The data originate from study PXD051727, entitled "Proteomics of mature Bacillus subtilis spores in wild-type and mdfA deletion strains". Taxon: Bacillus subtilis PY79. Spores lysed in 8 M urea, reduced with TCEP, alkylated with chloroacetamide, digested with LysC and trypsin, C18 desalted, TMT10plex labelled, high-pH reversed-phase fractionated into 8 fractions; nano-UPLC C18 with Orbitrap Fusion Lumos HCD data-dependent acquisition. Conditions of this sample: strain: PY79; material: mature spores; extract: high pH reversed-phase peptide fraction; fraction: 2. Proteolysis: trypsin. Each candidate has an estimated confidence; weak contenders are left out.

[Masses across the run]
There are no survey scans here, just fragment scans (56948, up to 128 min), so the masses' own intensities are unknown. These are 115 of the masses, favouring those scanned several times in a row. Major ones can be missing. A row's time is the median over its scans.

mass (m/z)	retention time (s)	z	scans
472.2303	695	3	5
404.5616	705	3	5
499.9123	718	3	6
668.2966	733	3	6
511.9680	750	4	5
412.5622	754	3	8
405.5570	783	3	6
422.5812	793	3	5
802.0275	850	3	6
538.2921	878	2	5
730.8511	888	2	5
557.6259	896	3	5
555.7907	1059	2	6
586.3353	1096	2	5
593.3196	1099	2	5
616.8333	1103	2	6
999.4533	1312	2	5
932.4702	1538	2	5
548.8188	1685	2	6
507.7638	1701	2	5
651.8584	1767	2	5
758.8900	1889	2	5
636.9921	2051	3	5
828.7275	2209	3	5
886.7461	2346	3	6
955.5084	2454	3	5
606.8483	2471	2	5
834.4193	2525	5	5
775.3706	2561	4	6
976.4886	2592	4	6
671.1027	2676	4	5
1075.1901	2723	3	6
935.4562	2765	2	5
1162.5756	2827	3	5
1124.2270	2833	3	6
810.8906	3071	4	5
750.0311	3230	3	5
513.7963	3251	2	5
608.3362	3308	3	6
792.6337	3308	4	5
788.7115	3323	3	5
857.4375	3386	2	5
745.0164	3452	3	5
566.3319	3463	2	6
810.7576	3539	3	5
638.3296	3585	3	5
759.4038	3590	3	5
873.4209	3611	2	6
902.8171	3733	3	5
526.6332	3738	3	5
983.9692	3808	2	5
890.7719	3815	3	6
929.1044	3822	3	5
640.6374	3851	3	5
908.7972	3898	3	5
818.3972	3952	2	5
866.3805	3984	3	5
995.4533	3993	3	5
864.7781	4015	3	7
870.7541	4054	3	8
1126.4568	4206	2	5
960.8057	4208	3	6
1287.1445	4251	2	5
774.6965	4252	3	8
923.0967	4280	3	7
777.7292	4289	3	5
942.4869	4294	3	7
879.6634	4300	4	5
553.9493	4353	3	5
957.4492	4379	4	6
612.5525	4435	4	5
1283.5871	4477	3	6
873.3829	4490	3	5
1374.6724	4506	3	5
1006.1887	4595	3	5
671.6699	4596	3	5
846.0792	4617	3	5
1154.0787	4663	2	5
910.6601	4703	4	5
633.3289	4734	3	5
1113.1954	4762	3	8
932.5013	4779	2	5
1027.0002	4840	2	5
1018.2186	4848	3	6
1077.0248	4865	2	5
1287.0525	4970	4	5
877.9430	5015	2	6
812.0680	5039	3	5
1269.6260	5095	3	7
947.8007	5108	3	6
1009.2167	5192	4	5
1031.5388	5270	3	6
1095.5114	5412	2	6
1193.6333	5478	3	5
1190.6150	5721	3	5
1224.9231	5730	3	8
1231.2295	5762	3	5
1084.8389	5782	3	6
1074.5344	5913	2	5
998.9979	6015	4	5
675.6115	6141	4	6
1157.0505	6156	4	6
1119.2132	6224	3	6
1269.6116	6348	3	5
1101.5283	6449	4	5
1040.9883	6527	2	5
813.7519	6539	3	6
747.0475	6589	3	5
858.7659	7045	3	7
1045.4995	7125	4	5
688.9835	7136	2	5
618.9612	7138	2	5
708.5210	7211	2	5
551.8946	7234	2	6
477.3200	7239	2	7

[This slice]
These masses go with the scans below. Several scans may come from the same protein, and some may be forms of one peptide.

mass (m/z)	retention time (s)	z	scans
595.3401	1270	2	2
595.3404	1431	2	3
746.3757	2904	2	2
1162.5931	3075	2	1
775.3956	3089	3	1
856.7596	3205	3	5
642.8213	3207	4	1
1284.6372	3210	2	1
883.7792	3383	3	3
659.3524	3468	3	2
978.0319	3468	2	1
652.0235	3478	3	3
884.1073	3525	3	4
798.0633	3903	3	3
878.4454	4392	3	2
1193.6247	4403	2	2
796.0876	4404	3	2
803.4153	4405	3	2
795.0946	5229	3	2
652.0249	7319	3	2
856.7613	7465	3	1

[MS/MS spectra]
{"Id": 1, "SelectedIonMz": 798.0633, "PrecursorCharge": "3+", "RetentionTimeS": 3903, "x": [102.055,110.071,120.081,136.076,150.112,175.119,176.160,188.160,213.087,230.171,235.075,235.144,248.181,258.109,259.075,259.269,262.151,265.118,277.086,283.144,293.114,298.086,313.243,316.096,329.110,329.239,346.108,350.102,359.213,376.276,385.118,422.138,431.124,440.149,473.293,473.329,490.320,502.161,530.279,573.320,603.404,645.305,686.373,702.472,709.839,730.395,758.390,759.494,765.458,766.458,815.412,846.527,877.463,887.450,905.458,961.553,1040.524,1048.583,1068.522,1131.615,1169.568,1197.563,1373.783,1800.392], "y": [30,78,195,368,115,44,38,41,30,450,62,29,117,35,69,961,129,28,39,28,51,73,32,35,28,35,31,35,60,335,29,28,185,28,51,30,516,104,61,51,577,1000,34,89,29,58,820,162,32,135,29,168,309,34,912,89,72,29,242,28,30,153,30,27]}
Annotated peaks: 102.06 -> Imm-E, 120.08 -> Imm-F, 136.08 -> Imm-Y, 230.17 -> cleaved tag, 235.08 -> internal-M(ox)S, 259.08 -> internal-EM(ox)-H2O, 265.12 -> internal-YE-CO, 277.09 -> internal-EM(ox), 293.11 -> internal-YE, 350.10 -> internal-M(ox)SD, 359.21 -> b1, 376.28 -> y1, 422.14 -> internal-YEM(ox)-H2O, 440.15 -> internal-YEM(ox), 473.29 -> y2-NH3, 490.32 -> y2, 530.28 -> b3, 603.40 -> y3, 645.31 -> b4, 702.47 -> y4, 730.40 -> a5, 758.39 -> b5, 759.49 -> y5, 846.53 -> y6, 877.46 -> a6, 887.45 -> b6-H2O, 905.46 -> b6, 961.55 -> y7, 1040.52 -> a7, 1048.58 -> y8, 1068.52 -> b7, 1131.62 -> y9-CH4SO, 1169.57 -> a8, 1197.56 -> b8
Rank 1: (tmt)-EGNDLFYEM(ox)SDSGVINK(tmt)
Match probability: 99%
Lower-ranked matches: n/a

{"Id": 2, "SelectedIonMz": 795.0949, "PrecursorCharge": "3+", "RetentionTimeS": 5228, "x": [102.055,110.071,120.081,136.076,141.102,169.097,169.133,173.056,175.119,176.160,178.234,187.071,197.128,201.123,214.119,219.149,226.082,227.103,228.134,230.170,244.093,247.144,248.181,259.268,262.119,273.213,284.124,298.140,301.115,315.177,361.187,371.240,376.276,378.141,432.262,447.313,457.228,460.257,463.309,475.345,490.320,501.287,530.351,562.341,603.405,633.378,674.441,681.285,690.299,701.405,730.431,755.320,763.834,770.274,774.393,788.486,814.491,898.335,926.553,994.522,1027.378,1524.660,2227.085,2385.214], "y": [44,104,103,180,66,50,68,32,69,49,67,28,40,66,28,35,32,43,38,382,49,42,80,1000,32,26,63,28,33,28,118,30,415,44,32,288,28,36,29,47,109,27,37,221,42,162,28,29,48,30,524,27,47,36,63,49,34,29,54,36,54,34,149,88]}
Annotated peaks: 102.06 -> Imm-E, 120.08 -> Imm-F, 219.15 -> a2, 230.17 -> cleaved tag, 247.14 -> b2, 284.12 -> internal-PAD, 301.12 -> internal-GEN, 361.19 -> b3, 376.28 -> y1, 432.26 -> a4, 447.31 -> y2, 460.26 -> b4, 562.34 -> y3, 633.38 -> y4, 730.43 -> y5, 926.55 -> y7
Rank 1: VFNVLGENIDLNEPVPADAK(tmt)
Match probability: 90%
Lower-ranked matches: n/a

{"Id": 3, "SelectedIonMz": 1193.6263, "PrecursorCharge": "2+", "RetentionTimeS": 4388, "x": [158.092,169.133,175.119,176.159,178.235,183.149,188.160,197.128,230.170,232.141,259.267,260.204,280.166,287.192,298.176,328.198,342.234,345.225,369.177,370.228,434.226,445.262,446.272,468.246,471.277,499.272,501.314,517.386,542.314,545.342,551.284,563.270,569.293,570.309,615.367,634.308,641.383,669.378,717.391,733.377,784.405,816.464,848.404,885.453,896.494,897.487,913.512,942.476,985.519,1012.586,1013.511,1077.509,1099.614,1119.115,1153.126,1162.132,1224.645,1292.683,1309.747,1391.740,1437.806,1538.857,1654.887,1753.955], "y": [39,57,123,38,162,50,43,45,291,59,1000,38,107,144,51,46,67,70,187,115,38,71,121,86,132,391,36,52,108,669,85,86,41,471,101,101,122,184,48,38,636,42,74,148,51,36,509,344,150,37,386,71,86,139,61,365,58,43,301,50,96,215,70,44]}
Annotated peaks: 158.09 -> y1-NH3, 175.12 -> y1, 230.17 -> cleaved tag, 232.14 -> y2, 280.17 -> internal-PIS-H2O, 287.19 -> b1, 298.18 -> internal-PIS, 328.20 -> y3-NH3, 345.23 -> y3, 369.18 -> internal-PVGD, 370.23 -> b2-CH4SO, 434.23 -> b2, 446.27 -> y4, 468.25 -> internal-PVGDV, 499.27 -> b3-CH4SO, 545.34 -> y5, 563.27 -> b3, 569.29 -> internal-PVGDVT, 570.31 -> b4-CH4SO, 634.31 -> b4, 669.38 -> b5-CH4SO, 717.39 -> y7, 733.38 -> b5, 784.41 -> b6-CH4SO, 816.46 -> y8, 848.40 -> b6, 885.45 -> b7-CH4SO, 913.51 -> y9, 942.48 -> b8-CH4SO, 1012.59 -> y10, 1013.51 -> b9-CH4SO, 1077.51 -> b9, 1099.61 -> y11, 1309.75 -> y13, 1437.81 -> y15, 1538.86 -> y16
Rank 1: (tmt)-GM(ox)EAVDTGAPISVPVGDVTLGR
Match probability: 99%
Lower-ranked matches: n/a

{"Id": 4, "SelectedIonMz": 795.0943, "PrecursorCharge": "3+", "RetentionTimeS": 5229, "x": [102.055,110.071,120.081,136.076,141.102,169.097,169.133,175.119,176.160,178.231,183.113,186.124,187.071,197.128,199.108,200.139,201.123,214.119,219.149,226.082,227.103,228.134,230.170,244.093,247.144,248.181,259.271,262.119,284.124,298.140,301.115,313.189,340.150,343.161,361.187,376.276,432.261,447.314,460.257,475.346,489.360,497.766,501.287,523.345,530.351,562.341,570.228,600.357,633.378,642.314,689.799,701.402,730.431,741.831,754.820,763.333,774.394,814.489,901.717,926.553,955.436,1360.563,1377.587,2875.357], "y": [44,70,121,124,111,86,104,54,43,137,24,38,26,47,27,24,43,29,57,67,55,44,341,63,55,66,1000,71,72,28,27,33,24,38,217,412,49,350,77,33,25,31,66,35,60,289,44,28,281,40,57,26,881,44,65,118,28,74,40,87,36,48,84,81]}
Same precursor as scan 2 and at about the same time. Shared peaks include that scan's b3, b4, y1, y2, y3, y4, y5 and y7.
Annotated peaks: 102.06 -> Imm-E, 120.08 -> Imm-F, 141.10 -> internal-PA-CO, 169.10 -> internal-PA, 169.13 -> internal-PV-CO, 186.12 -> internal-NV-CO, 187.07 -> internal-GE, 197.13 -> internal-PV, 199.11 -> internal-EP-CO, 200.14 -> internal-NI-CO, 214.12 -> internal-NV, 219.15 -> a2, 226.08 -> internal-EN-H2O, 227.10 -> internal-EP, 228.13 -> internal-NI, 230.17 -> cleaved tag, 244.09 -> internal-EN, 247.14 -> b2, 262.12 -> internal-FN, 284.12 -> internal-PAD, 301.12 -> internal-GEN, 343.16 -> internal-NID, 361.19 -> b3, 376.28 -> y1, 432.26 -> a4, 447.31 -> y2, 460.26 -> b4, 562.34 -> y3, 633.38 -> y4, 730.43 -> y5, 926.55 -> y7
Rank 1: VFNVLGENIDLNEPVPADAK(tmt)
Match probability: 90%
Lower-ranked matches: n/a

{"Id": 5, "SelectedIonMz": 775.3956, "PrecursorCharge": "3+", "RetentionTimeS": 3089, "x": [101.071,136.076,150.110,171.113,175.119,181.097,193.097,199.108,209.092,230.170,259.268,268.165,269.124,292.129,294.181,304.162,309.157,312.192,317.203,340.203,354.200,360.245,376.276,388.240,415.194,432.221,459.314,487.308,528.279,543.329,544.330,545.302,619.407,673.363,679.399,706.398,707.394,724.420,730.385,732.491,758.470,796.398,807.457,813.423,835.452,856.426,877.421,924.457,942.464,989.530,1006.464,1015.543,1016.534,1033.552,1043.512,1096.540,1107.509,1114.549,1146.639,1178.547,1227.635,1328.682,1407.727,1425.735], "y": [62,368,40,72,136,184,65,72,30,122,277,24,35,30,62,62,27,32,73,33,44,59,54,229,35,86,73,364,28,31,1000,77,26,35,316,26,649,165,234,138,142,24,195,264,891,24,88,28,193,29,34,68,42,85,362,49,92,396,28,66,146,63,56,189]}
Annotated peaks: 101.07 -> Imm-Q, 136.08 -> Imm-Y, 171.11 -> internal-AV, 175.12 -> y1, 181.10 -> internal-PT-H2O, 199.11 -> internal-PT, 230.17 -> cleaved tag, 292.13 -> internal-YQ, 294.18 -> internal-PTL-H2O, 304.16 -> y2, 312.19 -> internal-PTL, 317.20 -> b1, 360.25 -> a2, 388.24 -> b2, 415.19 -> y3-NH3, 432.22 -> y3, 459.31 -> a3, 487.31 -> b3, 528.28 -> y4-NH3, 544.33 -> b4, 545.30 -> y4, 673.36 -> y5, 679.40 -> a5, 707.39 -> b5, 730.39 -> y6, 807.46 -> a6, 813.42 -> y7-CH4SO, 835.45 -> b6, 877.42 -> y7, 942.46 -> y8-CH4SO, 1006.46 -> y8, 1015.54 -> b8-H2O, 1016.53 -> b8-NH3, 1033.55 -> b8, 1043.51 -> y9-CH4SO, 1107.51 -> y9, 1114.55 -> y10-CH4SO, 1146.64 -> b9, 1178.55 -> y10, 1227.64 -> y11-CH4SO, 1328.68 -> y12-CH4SO, 1425.74 -> y13-CH4SO
Rank 1: (tmt)-SAVGYQPTLATEM(ox)GQLQER
Match probability: 99%
Lower-ranked matches: n/a

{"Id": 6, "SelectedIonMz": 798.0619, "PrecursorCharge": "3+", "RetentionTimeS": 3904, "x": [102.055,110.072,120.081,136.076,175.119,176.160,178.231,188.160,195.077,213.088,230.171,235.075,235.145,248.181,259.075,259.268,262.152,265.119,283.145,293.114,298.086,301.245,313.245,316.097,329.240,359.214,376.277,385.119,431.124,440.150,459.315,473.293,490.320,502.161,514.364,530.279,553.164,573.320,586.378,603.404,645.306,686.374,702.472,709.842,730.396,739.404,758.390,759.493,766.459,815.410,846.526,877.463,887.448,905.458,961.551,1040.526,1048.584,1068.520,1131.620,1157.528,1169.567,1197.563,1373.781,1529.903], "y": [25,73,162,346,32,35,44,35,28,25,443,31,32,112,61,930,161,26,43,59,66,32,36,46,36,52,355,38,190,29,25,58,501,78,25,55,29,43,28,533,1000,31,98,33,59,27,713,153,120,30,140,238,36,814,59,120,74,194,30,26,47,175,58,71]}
Same precursor as scan 1 and at about the same time. Shared peaks include that scan's y1, y2, y3, y4, y5, y6, y7 and y8.
Annotated peaks: 102.06 -> Imm-E, 120.08 -> Imm-F, 136.08 -> Imm-Y, 230.17 -> cleaved tag, 235.08 -> internal-M(ox)S, 265.12 -> internal-YE-CO, 293.11 -> internal-YE, 359.21 -> b1, 376.28 -> y1, 440.15 -> internal-YEM(ox), 473.29 -> y2-NH3, 490.32 -> y2, 530.28 -> b3, 586.38 -> y3-NH3, 603.40 -> y3, 645.31 -> b4, 702.47 -> y4, 730.40 -> a5, 758.39 -> b5, 759.49 -> y5, 846.53 -> y6, 877.46 -> a6, 887.45 -> b6-H2O, 905.46 -> b6, 961.55 -> y7, 1040.53 -> a7, 1048.58 -> y8, 1068.52 -> b7, 1131.62 -> y9-CH4SO, 1169.57 -> a8, 1197.56 -> b8
Rank 1: (tmt)-EGNDLFYEM(ox)SDSGVINK(tmt)
Match probability: 99%
Lower-ranked matches: n/a

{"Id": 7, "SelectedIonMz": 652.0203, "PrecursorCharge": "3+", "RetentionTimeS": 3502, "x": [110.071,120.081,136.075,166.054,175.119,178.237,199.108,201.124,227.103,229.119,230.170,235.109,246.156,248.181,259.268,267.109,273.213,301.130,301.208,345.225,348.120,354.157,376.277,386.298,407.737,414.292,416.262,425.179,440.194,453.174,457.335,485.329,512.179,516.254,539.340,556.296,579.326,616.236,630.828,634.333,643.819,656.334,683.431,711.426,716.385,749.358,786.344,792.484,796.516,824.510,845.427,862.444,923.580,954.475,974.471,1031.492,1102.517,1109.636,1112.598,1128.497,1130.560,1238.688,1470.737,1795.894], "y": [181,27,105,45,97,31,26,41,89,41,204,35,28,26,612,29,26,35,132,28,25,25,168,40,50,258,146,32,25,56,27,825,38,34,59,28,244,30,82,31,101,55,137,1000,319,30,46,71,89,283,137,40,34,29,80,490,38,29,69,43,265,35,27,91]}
Annotated peaks: 110.07 -> Imm-H, 136.08 -> Imm-Y, 175.12 -> y1, 199.11 -> internal-PE-CO, 227.10 -> internal-PE, 230.17 -> cleaved tag, 235.11 -> internal-YA, 246.16 -> y2, 267.11 -> internal-EH, 273.21 -> a1, 301.13 -> internal-HY, 301.21 -> b1, 345.23 -> y3, 386.30 -> a2, 414.29 -> b2, 416.26 -> y4, 453.17 -> internal-GEEH, 457.34 -> a3, 485.33 -> b3, 516.25 -> y9^2, 579.33 -> y5, 683.43 -> a5, 711.43 -> b5, 716.39 -> y6, 796.52 -> a6, 824.51 -> b6, 845.43 -> y7, 923.58 -> b7, 974.47 -> y8, 1031.49 -> y9, 1109.64 -> b9, 1130.56 -> y10, 1238.69 -> b10
Rank 1: (tmt)-ALAPEIVGEEHYAVAR
Match probability: 90%
Lower-ranked matches: n/a

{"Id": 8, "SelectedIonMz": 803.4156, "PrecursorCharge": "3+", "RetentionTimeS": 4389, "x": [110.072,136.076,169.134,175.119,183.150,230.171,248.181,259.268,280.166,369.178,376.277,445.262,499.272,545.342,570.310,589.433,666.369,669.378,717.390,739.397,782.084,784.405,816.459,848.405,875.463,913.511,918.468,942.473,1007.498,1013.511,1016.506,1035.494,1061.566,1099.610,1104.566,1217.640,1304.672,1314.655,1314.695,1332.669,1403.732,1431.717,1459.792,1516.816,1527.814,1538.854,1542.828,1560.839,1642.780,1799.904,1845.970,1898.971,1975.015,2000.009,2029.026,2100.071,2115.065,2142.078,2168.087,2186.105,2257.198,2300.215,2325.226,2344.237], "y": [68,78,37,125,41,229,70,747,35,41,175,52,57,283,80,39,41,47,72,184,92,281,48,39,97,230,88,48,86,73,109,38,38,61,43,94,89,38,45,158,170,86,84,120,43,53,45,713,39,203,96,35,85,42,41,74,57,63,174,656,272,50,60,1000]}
Annotated peaks: -
Rank 1: not identified

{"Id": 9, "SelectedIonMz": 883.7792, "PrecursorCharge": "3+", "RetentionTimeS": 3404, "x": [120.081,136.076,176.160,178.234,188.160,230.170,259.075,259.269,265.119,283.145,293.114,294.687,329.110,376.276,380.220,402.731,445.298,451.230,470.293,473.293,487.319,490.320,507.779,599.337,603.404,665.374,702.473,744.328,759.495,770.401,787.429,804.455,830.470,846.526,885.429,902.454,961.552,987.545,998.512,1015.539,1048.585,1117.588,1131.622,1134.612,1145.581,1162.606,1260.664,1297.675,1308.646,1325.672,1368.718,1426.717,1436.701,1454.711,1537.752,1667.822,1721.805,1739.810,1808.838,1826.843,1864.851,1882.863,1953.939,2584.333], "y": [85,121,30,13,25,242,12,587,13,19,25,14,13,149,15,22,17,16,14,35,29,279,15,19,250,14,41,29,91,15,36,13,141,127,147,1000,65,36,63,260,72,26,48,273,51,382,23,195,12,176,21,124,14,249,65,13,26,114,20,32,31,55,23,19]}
Against scan 1, the neutral mass is about 257.15 Da heavier. The peaks in common include that scan's y1, y2, y3, y4, y5, y6, y7 and y8. Shifted by that mass: scan 1's b3 to 787.43 (b5 here), b4 to 902.45 (b6 here), b5 to 1015.54 (b7 here), b6 to 1162.61 (b8 here), b7 to 1325.67 (b9 here).
Annotated peaks: 120.08 -> Imm-F, 136.08 -> Imm-Y, 230.17 -> cleaved tag, 265.12 -> internal-YE-CO, 293.11 -> internal-YE, 376.28 -> y1, 470.29 -> b2-NH3, 473.29 -> y2-NH3, 487.32 -> b2, 490.32 -> y2, 599.34 -> b3-NH3, 603.40 -> y3, 702.47 -> y4, 759.50 -> y5, 770.40 -> b5-NH3, 787.43 -> b5, 846.53 -> y6, 885.43 -> b6-NH3, 902.45 -> b6, 961.55 -> y7, 987.55 -> a7, 998.51 -> b7-NH3, 1015.54 -> b7, 1048.59 -> y8, 1131.62 -> y9-CH4SO, 1134.61 -> a8, 1145.58 -> b8-NH3, 1162.61 -> b8, 1260.66 -> y10-CH4SO, 1297.68 -> a9, 1308.65 -> b9-NH3, 1325.67 -> b9, 1426.72 -> a10, 1436.70 -> b10-H2O, 1454.71 -> b10, 1537.75 -> b11-CH4SO, 1739.81 -> b13-CH4SO, 1826.84 -> b14-CH4SO
Rank 1: (tmt)-TREGNDLFYEM(ox)SDSGVINK(tmt)
Match probability: 99%
Lower-ranked matches: n/a

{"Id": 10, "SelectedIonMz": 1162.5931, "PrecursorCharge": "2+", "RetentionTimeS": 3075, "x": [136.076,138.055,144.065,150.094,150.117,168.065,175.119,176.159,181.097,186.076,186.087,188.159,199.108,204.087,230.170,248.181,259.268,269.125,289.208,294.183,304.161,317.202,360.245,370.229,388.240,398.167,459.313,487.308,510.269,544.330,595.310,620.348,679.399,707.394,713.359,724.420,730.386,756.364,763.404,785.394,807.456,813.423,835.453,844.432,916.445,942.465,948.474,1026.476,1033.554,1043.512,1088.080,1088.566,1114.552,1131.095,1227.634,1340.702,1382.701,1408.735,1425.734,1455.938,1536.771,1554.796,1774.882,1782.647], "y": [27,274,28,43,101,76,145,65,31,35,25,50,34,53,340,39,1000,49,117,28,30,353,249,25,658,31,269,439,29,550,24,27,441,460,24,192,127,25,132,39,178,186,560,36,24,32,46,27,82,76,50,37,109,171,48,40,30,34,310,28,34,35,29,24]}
Same neutral mass as scan 5, at another charge and at about the same time. Shared peaks include scan 5's b3, b4, b5, b6, b8, y1, y2 and y6.
Annotated peaks: 136.08 -> Imm-Y, 175.12 -> y1, 181.10 -> internal-PT-H2O, 186.09 -> internal-GQ, 199.11 -> internal-PT, 230.17 -> cleaved tag, 289.21 -> a1, 304.16 -> y2, 317.20 -> b1, 360.25 -> a2, 370.23 -> b2-H2O, 388.24 -> b2, 459.31 -> a3, 487.31 -> b3, 544.33 -> b4, 679.40 -> a5, 707.39 -> b5, 713.36 -> y6-NH3, 730.39 -> y6, 807.46 -> a6, 813.42 -> y7-CH4SO, 835.45 -> b6, 942.47 -> y8-CH4SO, 1033.55 -> b8, 1043.51 -> y9-CH4SO, 1114.55 -> y10-CH4SO, 1227.63 -> y11-CH4SO, 1425.73 -> y13-CH4SO
Rank 1: (tmt)-SAVGYQPTLATEM(ox)GQLQER
Match probability: 99%
Lower-ranked matches: n/a

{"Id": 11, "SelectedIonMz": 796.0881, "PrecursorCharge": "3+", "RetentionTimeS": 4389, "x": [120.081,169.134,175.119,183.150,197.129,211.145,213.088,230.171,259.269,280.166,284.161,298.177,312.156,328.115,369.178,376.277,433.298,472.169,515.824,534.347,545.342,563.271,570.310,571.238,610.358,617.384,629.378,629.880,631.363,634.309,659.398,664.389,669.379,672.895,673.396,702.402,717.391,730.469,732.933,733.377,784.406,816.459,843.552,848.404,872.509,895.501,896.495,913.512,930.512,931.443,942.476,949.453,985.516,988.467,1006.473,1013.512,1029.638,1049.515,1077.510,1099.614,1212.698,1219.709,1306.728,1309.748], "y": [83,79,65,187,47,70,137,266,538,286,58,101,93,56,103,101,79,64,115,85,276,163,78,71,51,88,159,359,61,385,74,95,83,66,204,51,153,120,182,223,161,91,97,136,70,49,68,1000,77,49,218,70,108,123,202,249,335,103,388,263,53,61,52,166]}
Same neutral mass as scan 3, at another charge and at about the same time. The peaks in common include scan 3's b9, y1, y5, y7, y8, y9, y11 and y13.
Annotated peaks: 169.13 -> internal-VP-CO, 175.12 -> y1, 183.15 -> internal-PI-CO, 197.13 -> internal-VP, 211.15 -> internal-PI, 230.17 -> cleaved tag, 280.17 -> internal-PIS-H2O, 284.16 -> internal-SVP, 298.18 -> internal-PIS, 369.18 -> internal-PVGD, 545.34 -> y5, 563.27 -> b3, 570.31 -> b4-CH4SO, 634.31 -> b4, 669.38 -> b5-CH4SO, 717.39 -> y7, 733.38 -> b5, 784.41 -> b6-CH4SO, 816.46 -> y8, 848.40 -> b6, 895.50 -> y9-H2O, 913.51 -> y9, 931.44 -> b7-H2O, 942.48 -> b8-CH4SO, 949.45 -> b7, 988.47 -> b8-H2O, 1006.47 -> b8, 1013.51 -> b9-CH4SO, 1049.52 -> a9, 1077.51 -> b9, 1099.61 -> y11, 1212.70 -> y12, 1309.75 -> y13
Rank 1: (tmt)-GM(ox)EAVDTGAPISVPVGDVTLGR
Match probability: 99%
Lower-ranked matches: n/a

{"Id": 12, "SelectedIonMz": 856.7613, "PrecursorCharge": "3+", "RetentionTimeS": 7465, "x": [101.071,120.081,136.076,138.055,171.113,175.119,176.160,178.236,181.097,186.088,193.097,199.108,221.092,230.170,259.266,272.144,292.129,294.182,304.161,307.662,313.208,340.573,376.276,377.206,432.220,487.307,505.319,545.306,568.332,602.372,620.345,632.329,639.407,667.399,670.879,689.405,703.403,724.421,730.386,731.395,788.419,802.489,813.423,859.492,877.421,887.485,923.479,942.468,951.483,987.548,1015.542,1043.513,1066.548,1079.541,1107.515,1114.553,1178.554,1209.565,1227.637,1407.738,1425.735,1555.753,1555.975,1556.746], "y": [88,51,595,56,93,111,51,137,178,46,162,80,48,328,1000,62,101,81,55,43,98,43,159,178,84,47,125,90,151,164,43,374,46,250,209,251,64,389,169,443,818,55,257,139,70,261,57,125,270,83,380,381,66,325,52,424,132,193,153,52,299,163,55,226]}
Relative to scan 10, the neutral mass is about 244.09 Da heavier. Shared peaks include that scan's y1, y2 and y6. Moved by the same mass: scan 10's b2 to 632.33 (b4 here), b3 to 731.40 (b5 here), b4 to 788.42 (b6 here), b5 to 951.48 (b7 here), b6 to 1079.54 (b8 here).
Annotated peaks: 101.07 -> Imm-Q, 136.08 -> Imm-Y, 175.12 -> y1, 230.17 -> cleaved tag, 304.16 -> y2, 377.21 -> b1, 432.22 -> y3, 545.31 -> y4, 568.33 -> b4-CH4SO, 632.33 -> b4, 667.40 -> b5-CH4SO, 703.40 -> a5, 724.42 -> b6-CH4SO, 730.39 -> y6, 731.40 -> b5, 788.42 -> b6, 813.42 -> y7-CH4SO, 877.42 -> y7, 887.49 -> b7-CH4SO, 942.47 -> y8-CH4SO, 951.48 -> b7, 1015.54 -> b8-CH4SO, 1043.51 -> y9-CH4SO, 1079.54 -> b8, 1107.52 -> y9, 1114.55 -> y10-CH4SO, 1178.55 -> y10, 1227.64 -> y11-CH4SO, 1425.74 -> y13-CH4SO
Rank 1: (tmt)-M(ox)PSAVGYQPTLATEM(ox)GQLQER
Match probability: 99%
Lower-ranked matches: n/a

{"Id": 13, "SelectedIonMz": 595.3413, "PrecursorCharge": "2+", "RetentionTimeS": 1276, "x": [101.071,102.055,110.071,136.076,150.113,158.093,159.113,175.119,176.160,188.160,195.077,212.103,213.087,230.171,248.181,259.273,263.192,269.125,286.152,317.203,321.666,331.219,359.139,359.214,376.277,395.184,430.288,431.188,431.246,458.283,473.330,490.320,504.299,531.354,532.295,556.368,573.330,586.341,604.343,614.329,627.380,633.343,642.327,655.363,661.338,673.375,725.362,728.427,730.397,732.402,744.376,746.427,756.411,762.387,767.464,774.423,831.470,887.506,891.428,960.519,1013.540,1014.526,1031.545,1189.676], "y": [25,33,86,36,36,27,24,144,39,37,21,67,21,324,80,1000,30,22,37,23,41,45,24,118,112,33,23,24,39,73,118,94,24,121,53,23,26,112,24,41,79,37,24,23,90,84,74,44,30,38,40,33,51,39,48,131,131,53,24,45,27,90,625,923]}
Annotated peaks: 101.07 -> Imm-Q, 102.06 -> Imm-E, 158.09 -> y1-NH3, 175.12 -> y1, 230.17 -> cleaved tag, 286.15 -> y2-NH3, 331.22 -> a1, 359.21 -> b1, 430.29 -> a2, 458.28 -> b2, 586.34 -> b3, 604.34 -> y5, 655.36 -> b4-H2O, 673.38 -> b4, 732.40 -> y6, 746.43 -> a5, 756.41 -> b5-H2O, 774.42 -> b5, 831.47 -> y7, 887.51 -> b6, 1189.68 -> p
Rank 1: (tmt)-EVQSTLQR
Match probability: 99%
Lower-ranked matches: n/a

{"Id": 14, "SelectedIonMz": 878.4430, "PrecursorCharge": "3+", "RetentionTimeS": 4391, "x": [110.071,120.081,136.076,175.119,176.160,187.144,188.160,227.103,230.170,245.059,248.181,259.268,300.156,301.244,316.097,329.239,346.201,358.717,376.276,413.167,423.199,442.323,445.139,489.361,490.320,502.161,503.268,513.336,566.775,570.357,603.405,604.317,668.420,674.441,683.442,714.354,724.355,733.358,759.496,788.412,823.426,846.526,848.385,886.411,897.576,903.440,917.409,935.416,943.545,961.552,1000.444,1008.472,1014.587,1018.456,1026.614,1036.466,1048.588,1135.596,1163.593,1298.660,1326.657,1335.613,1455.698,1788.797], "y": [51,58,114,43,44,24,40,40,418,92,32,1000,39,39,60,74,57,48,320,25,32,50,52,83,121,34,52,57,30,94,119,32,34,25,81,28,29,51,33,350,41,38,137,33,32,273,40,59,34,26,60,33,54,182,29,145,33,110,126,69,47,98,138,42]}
Compared with scan 9, this peptide measures about 16.01 Da lighter. Recurring here: scan 9's y1, y2, y3, y5, y6, y7 and y8.
Annotated peaks: 120.08 -> Imm-F, 136.08 -> Imm-Y, 230.17 -> cleaved tag, 376.28 -> y1, 490.32 -> y2, 603.41 -> y3, 759.50 -> y5, 846.53 -> y6, 943.55 -> y7-H2O, 961.55 -> y7, 1048.59 -> y8
Rank 1: (tmt)-TREGNDLFYEMSDSGVINK(tmt)
Match probability: 90%
Lower-ranked matches: n/a

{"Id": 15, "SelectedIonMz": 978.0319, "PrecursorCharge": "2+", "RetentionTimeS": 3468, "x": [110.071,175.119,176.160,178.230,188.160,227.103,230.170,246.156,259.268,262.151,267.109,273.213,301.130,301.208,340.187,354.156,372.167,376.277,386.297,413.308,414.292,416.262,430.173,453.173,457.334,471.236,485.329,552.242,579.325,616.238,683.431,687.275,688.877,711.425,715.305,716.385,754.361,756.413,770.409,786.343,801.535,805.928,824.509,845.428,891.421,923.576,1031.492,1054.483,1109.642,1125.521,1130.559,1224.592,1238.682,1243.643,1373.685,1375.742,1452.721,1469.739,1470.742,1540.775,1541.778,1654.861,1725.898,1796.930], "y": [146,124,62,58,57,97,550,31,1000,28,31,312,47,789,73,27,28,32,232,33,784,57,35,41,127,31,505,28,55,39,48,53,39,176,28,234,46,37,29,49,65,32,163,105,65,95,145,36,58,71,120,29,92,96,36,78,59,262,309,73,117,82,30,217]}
Annotated peaks: 110.07 -> Imm-H, 175.12 -> y1, 227.10 -> internal-PE, 230.17 -> cleaved tag, 246.16 -> y2, 267.11 -> internal-EH, 273.21 -> a1, 301.13 -> internal-HY, 301.21 -> b1, 340.19 -> internal-PEI, 372.17 -> internal-HYA, 386.30 -> a2, 414.29 -> b2, 416.26 -> y4, 430.17 -> internal-EHY, 453.17 -> internal-GEEH, 457.33 -> a3, 471.24 -> internal-HYAV, 485.33 -> b3, 579.33 -> y5, 683.43 -> a5, 711.43 -> b5, 716.39 -> y6, 824.51 -> b6, 845.43 -> y7, 923.58 -> b7, 1031.49 -> y9, 1109.64 -> b9, 1130.56 -> y10, 1238.68 -> b10, 1243.64 -> y11, 1375.74 -> b11, 1452.72 -> y13-NH3, 1469.74 -> y13, 1470.74 -> y13 M+1, 1540.78 -> y14, 1541.78 -> y14 M+1
Rank 1: (tmt)-ALAPEIVGEEHYAVAR picked at isotope +1
Match probability: 99%
Lower-ranked matches: n/a

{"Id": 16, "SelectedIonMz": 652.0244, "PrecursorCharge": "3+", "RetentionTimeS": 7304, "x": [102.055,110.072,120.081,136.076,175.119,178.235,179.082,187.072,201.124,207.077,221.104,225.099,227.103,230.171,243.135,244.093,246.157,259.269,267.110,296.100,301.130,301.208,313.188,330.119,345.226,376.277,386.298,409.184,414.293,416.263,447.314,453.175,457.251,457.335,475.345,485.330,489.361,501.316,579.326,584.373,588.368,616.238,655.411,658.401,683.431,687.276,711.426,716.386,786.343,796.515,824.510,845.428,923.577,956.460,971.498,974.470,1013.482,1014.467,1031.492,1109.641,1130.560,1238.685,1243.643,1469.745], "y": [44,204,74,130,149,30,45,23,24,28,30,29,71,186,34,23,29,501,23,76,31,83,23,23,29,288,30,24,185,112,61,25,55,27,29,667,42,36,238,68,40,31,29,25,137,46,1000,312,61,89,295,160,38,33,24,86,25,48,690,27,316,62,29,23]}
The same precursor as scan 7, but 63 min later. The peaks in common include that scan's y3, y4, y5, y6, y7, y8, y9 and y10.
Annotated peaks: 102.06 -> Imm-E, 110.07 -> Imm-H, 136.08 -> Imm-Y, 175.12 -> y1, 187.07 -> internal-GE, 227.10 -> internal-PE, 230.17 -> cleaved tag, 243.14 -> internal-EI, 246.16 -> y2, 267.11 -> internal-EH, 301.13 -> internal-HY, 301.21 -> b1, 345.23 -> y3, 386.30 -> a2, 414.29 -> b2, 416.26 -> y4, 453.18 -> internal-GEEH, 457.34 -> a3, 485.33 -> b3, 579.33 -> y5, 683.43 -> a5, 711.43 -> b5, 716.39 -> y6, 796.52 -> a6, 824.51 -> b6, 845.43 -> y7, 923.58 -> b7, 956.46 -> y8-H2O, 974.47 -> y8, 1013.48 -> y9-H2O, 1014.47 -> y9-NH3, 1031.49 -> y9, 1109.64 -> b9, 1130.56 -> y10, 1238.69 -> b10, 1243.64 -> y11, 1469.75 -> y13
Rank 1: (tmt)-ALAPEIVGEEHYAVAR
Match probability: 99%
Lower-ranked matches: n/a

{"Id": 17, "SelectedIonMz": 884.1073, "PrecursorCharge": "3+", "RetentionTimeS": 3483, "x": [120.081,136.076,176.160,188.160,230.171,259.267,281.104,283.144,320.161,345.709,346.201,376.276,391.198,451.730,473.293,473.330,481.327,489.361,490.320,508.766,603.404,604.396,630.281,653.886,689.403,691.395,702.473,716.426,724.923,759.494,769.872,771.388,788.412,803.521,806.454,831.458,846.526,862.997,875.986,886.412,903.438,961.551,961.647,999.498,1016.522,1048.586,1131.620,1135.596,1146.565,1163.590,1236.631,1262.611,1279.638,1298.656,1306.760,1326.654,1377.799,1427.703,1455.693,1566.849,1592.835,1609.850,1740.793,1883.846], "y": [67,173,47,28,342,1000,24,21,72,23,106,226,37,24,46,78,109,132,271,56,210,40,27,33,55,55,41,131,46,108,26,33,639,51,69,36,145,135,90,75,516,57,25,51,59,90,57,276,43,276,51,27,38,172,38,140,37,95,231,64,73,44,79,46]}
Against scan 9, this peptide measures about 0.98 Da heavier. The peaks in common include that scan's y1, y2, y3, y4, y5, y6, y7 and y8. Moved by the same mass: scan 9's b5 to 788.41, b6 to 903.44, b7 to 1016.52, b8 to 1163.59, b9 to 1326.65.
Annotated peaks: 120.08 -> Imm-F, 136.08 -> Imm-Y, 230.17 -> cleaved tag, 376.28 -> y1, 473.29 -> y2-NH3, 490.32 -> y2, 508.77 -> b7^2, 603.40 -> y3, 702.47 -> y4, 759.49 -> y5, 771.39 -> b5-NH3, 788.41 -> b5, 846.53 -> y6, 886.41 -> b6-NH3, 903.44 -> b6, 961.55 -> y7, 999.50 -> b7-NH3, 1016.52 -> b7, 1048.59 -> y8, 1131.62 -> y9-CH4SO, 1135.60 -> a8, 1146.57 -> b8-NH3, 1163.59 -> b8, 1298.66 -> a9, 1326.65 -> b9, 1427.70 -> a10, 1455.69 -> b10, 1740.79 -> b13-CH4SO
Rank 1: (tmt)-TREGN(deam)DLFYEM(ox)SDSGVINK(tmt)
Match probability: 95%
Lower-ranked matches: n/a

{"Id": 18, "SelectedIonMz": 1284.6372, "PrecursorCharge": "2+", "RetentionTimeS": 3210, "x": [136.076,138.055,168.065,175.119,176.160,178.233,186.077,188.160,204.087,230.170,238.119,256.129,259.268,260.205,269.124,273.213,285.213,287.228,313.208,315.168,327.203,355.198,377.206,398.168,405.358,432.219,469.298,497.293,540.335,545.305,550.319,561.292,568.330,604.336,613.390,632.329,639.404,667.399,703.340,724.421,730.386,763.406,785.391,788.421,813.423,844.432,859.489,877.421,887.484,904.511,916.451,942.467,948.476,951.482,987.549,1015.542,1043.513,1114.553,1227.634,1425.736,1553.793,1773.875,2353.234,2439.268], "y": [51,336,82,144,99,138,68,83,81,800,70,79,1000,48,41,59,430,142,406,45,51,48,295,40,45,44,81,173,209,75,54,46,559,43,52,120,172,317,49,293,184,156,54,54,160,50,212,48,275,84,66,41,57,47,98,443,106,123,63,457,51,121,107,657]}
The same neutral mass as scan 12, at another charge, but 71 min earlier. Shared peaks include that scan's b4, b6, b7, y1, y3, y4, y6 and y7.
Annotated peaks: 136.08 -> Imm-Y, 175.12 -> y1, 230.17 -> cleaved tag, 377.21 -> b1, 432.22 -> y3, 497.29 -> b3-CH4SO, 545.31 -> y4, 561.29 -> b3, 568.33 -> b4-CH4SO, 604.34 -> a4, 632.33 -> b4, 667.40 -> b5-CH4SO, 724.42 -> b6-CH4SO, 730.39 -> y6, 788.42 -> b6, 813.42 -> y7-CH4SO, 877.42 -> y7, 887.48 -> b7-CH4SO, 942.47 -> y8-CH4SO, 951.48 -> b7, 1015.54 -> b8-CH4SO, 1043.51 -> y9-CH4SO, 1114.55 -> y10-CH4SO, 1227.63 -> y11-CH4SO, 1425.74 -> y13-CH4SO, 1553.79 -> y14-CH4SO, 1773.88 -> y16-CH4SO
Rank 1: (tmt)-M(ox)PSAVGYQPTLATEM(ox)GQLQER
Match probability: 90%
Lower-ranked matches: n/a

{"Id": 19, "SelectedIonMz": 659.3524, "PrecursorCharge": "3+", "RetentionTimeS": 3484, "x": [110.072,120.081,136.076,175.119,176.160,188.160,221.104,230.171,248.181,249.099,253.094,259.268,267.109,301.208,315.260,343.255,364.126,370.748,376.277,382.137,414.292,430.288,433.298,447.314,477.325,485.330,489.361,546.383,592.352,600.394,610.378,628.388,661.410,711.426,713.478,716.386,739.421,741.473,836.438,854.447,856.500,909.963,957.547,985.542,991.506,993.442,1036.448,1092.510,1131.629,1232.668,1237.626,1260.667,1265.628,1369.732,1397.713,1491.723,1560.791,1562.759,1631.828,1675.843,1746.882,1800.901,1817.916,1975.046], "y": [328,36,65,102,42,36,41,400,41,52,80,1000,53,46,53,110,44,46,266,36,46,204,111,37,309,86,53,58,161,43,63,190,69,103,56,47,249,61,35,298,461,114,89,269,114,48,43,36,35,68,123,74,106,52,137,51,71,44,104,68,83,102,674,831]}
Relative to scan 16, this peptide measures about 21.98 Da heavier. Shared peaks include that scan's b1, b2, b3, b5, y1 and y6. Shifted by that mass: that scan's b9 to 1131.63, b10 to 1260.67, y11 to 1265.63, y13 to 1491.72.
Annotated peaks: 110.07 -> Imm-H, 136.08 -> Imm-Y, 175.12 -> y1, 230.17 -> cleaved tag, 301.21 -> b1, 414.29 -> b2, 485.33 -> b3, 711.43 -> b5, 716.39 -> y6, 1036.45 -> y9-NH3, 1131.63 -> b9, 1232.67 -> a10, 1260.67 -> b10, 1265.63 -> y11, 1491.72 -> y13, 1560.79 -> b12, 1562.76 -> y14, 1631.83 -> b13, 1675.84 -> y15
Rank 1: (tmt)-ALAPEIVGEEHYAVAR + a sodium ion in place of a proton (+21.982 Da) (site open)
Match probability: 75%
Lower-ranked matches: n/a

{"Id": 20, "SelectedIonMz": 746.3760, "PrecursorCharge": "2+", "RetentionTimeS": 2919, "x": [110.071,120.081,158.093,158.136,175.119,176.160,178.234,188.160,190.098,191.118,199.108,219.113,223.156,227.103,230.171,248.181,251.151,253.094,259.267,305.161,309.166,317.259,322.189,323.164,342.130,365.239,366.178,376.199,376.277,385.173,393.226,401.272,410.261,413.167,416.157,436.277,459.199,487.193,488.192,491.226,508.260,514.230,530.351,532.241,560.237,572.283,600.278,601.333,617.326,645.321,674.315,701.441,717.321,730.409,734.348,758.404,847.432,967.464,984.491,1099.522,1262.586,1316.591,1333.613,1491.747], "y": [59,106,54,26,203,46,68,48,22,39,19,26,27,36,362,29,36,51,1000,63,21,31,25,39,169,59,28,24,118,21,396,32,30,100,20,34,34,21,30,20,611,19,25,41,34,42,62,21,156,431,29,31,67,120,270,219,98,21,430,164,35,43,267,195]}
Annotated peaks: 110.07 -> Imm-H, 120.08 -> Imm-F, 158.09 -> y1-NH3, 175.12 -> y1, 191.12 -> internal-AF-CO, 199.11 -> internal-PE-CO, 219.11 -> internal-AF, 223.16 -> internal-HL-CO, 227.10 -> internal-PE, 230.17 -> cleaved tag, 251.15 -> internal-HL, 253.09 -> internal-DH, 305.16 -> y2-NH3, 322.19 -> y2, 342.13 -> internal-PED, 365.24 -> a1, 366.18 -> internal-DHL, 376.20 -> y3-NH3, 413.17 -> internal-PEDA, 491.23 -> y4-NH3, 508.26 -> b2, 560.24 -> internal-PEDAF, 617.33 -> a3, 645.32 -> b3, 717.32 -> y6-NH3, 730.41 -> a4, 734.35 -> y6, 758.40 -> b4, 847.43 -> y7, 967.46 -> y8-NH3, 984.49 -> b6, 1099.52 -> b7, 1491.75 -> p
Rank 1: (tmt)-YDHLPEDAFR
Match probability: 99%
Lower-ranked matches: n/a

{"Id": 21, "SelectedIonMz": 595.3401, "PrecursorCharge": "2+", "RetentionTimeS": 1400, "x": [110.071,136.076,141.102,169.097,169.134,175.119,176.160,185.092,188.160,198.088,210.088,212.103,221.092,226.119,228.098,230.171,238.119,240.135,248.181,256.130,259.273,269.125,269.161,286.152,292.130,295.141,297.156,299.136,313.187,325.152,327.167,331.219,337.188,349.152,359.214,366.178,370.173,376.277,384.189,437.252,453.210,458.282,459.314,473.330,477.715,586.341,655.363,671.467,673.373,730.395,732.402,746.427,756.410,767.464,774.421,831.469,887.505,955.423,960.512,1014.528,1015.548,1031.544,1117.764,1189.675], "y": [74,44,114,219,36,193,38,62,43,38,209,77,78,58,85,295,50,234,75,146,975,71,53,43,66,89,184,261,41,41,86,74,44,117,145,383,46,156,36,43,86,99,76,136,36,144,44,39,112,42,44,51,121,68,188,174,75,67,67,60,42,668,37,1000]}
Same precursor as scan 13, but 2 min later. The peaks in common include scan 13's b2, b3, b4, b5, b6, y1, y6 and y7.
Annotated peaks: 175.12 -> y1, 230.17 -> cleaved tag, 286.15 -> y2-NH3, 331.22 -> a1, 359.21 -> b1, 458.28 -> b2, 586.34 -> b3, 655.36 -> b4-H2O, 673.37 -> b4, 732.40 -> y6, 746.43 -> a5, 756.41 -> b5-H2O, 774.42 -> b5, 831.47 -> y7, 887.51 -> b6, 1189.68 -> p
Rank 1: (tmt)-EVQSTLQR
Match probability: 99%
Lower-ranked matches: n/a

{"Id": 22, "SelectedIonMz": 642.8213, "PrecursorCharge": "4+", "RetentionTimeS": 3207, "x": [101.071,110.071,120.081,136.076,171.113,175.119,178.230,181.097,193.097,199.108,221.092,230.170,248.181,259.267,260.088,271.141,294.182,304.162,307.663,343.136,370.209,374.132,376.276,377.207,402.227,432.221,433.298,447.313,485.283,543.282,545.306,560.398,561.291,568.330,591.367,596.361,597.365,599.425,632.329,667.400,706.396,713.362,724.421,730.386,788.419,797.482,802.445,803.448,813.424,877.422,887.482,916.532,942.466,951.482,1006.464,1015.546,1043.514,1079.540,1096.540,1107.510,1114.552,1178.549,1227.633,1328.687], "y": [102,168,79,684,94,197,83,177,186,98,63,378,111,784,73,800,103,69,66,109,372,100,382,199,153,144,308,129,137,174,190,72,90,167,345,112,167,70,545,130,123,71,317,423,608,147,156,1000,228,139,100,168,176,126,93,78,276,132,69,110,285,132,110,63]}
The same neutral mass as scan 18, in a different charge state and at about the same time. The peaks in common include that scan's b4, b6, b7, y1, y3, y4, y6 and y7.
Annotated peaks: 101.07 -> Imm-Q, 136.08 -> Imm-Y, 175.12 -> y1, 230.17 -> cleaved tag, 304.16 -> y2, 370.21 -> internal-QLQ, 377.21 -> b1, 432.22 -> y3, 543.28 -> b3-H2O, 545.31 -> y4, 561.29 -> b3, 568.33 -> b4-CH4SO, 632.33 -> b4, 667.40 -> b5-CH4SO, 713.36 -> y6-NH3, 724.42 -> b6-CH4SO, 730.39 -> y6, 788.42 -> b6, 813.42 -> y7-CH4SO, 877.42 -> y7, 887.48 -> b7-CH4SO, 942.47 -> y8-CH4SO, 951.48 -> b7, 1006.46 -> y8, 1015.55 -> b8-CH4SO, 1043.51 -> y9-CH4SO, 1079.54 -> b8, 1096.54 -> y20^2, 1107.51 -> y9, 1114.55 -> y10-CH4SO, 1178.55 -> y10, 1227.63 -> y11-CH4SO, 1328.69 -> y12-CH4SO
Rank 1: (tmt)-M(ox)PSAVGYQPTLATEM(ox)GQLQER
Match probability: 99%
Lower-ranked matches: n/a

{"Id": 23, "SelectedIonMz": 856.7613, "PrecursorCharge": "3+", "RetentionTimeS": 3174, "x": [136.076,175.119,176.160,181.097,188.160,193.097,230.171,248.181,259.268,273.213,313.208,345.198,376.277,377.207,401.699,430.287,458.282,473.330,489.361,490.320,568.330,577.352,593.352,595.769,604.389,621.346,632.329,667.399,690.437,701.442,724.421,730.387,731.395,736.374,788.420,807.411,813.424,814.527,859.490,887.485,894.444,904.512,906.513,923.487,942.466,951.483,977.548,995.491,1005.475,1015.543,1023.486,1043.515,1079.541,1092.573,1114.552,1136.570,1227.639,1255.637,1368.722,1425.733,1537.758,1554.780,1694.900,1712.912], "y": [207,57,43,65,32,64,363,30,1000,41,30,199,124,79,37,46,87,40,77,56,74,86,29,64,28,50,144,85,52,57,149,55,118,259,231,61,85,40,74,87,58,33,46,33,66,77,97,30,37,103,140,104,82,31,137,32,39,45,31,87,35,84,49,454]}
Same precursor as scan 12, but 72 min earlier. The peaks in common include that scan's b1, b4, b5, b6, b7, b8, y1 and y6.
Annotated peaks: 136.08 -> Imm-Y, 175.12 -> y1, 230.17 -> cleaved tag, 377.21 -> b1, 568.33 -> b4-CH4SO, 632.33 -> b4, 667.40 -> b5-CH4SO, 724.42 -> b6-CH4SO, 730.39 -> y6, 731.40 -> b5, 788.42 -> b6, 813.42 -> y7-CH4SO, 887.49 -> b7-CH4SO, 923.49 -> a7, 942.47 -> y8-CH4SO, 951.48 -> b7, 995.49 -> y18-H2O^2, 1015.54 -> b8-CH4SO, 1043.52 -> y9-CH4SO, 1079.54 -> b8, 1114.55 -> y10-CH4SO, 1227.64 -> y11-CH4SO, 1425.73 -> y13-CH4SO
Rank 1: (tmt)-M(ox)PSAVGYQPTLATEM(ox)GQLQER
Match probability: 90%
Lower-ranked matches: n/a

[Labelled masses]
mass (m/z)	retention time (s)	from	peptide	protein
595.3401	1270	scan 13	(tmt)-EVQSTLQR	atpD
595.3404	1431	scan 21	(tmt)-EVQSTLQR	atpD
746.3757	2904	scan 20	(tmt)-YDHLPEDAFR	atpD
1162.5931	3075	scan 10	(tmt)-SAVGYQPTLATEM(ox)GQLQER	atpD
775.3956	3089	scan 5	(tmt)-SAVGYQPTLATEM(ox)GQLQER	atpD
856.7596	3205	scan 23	(tmt)-M(ox)PSAVGYQPTLATEM(ox)GQLQER	atpD
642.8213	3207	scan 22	(tmt)-M(ox)PSAVGYQPTLATEM(ox)GQLQER	atpD
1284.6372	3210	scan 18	(tmt)-M(ox)PSAVGYQPTLATEM(ox)GQLQER	atpD
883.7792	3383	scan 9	(tmt)-TREGNDLFYEM(ox)SDSGVINK(tmt)	atpD
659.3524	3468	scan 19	(tmt)-ALAPEIVGEEHYAVAR with a sodium ion in place of a proton (+21.982 Da); the site is not settled (uncertain)	atpD, if the peptide is right
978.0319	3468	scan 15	(tmt)-ALAPEIVGEEHYAVAR picked at isotope +1	atpD
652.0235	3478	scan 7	(tmt)-ALAPEIVGEEHYAVAR	atpD
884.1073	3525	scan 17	(tmt)-TREGN(deam)DLFYEM(ox)SDSGVINK(tmt)	atpD
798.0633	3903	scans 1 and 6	(tmt)-EGNDLFYEM(ox)SDSGVINK(tmt)	atpD
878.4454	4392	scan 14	(tmt)-TREGNDLFYEMSDSGVINK(tmt)	atpD
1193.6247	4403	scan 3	(tmt)-GM(ox)EAVDTGAPISVPVGDVTLGR	atpD
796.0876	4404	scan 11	(tmt)-GM(ox)EAVDTGAPISVPVGDVTLGR	atpD
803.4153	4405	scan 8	unassigned	-
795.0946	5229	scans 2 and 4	VFNVLGENIDLNEPVPADAK(tmt)	atpD
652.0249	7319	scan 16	(tmt)-ALAPEIVGEEHYAVAR	atpD
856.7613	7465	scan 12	(tmt)-M(ox)PSAVGYQPTLATEM(ox)GQLQER	atpD

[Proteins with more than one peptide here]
- Scans 1, 2, 3, 4, 5, 6, 7, 9, 10, 11, 12, 13, 14, 15, 16, 17, 18, 20, 21, 22 and 23: 9 peptides of ATP synthase subunit beta (atpD, P37809). These scans cover residues 73-114, 192-210, 271-291, 353-376 and 445-454 of its 473 residues. Scan 19 may belong here too.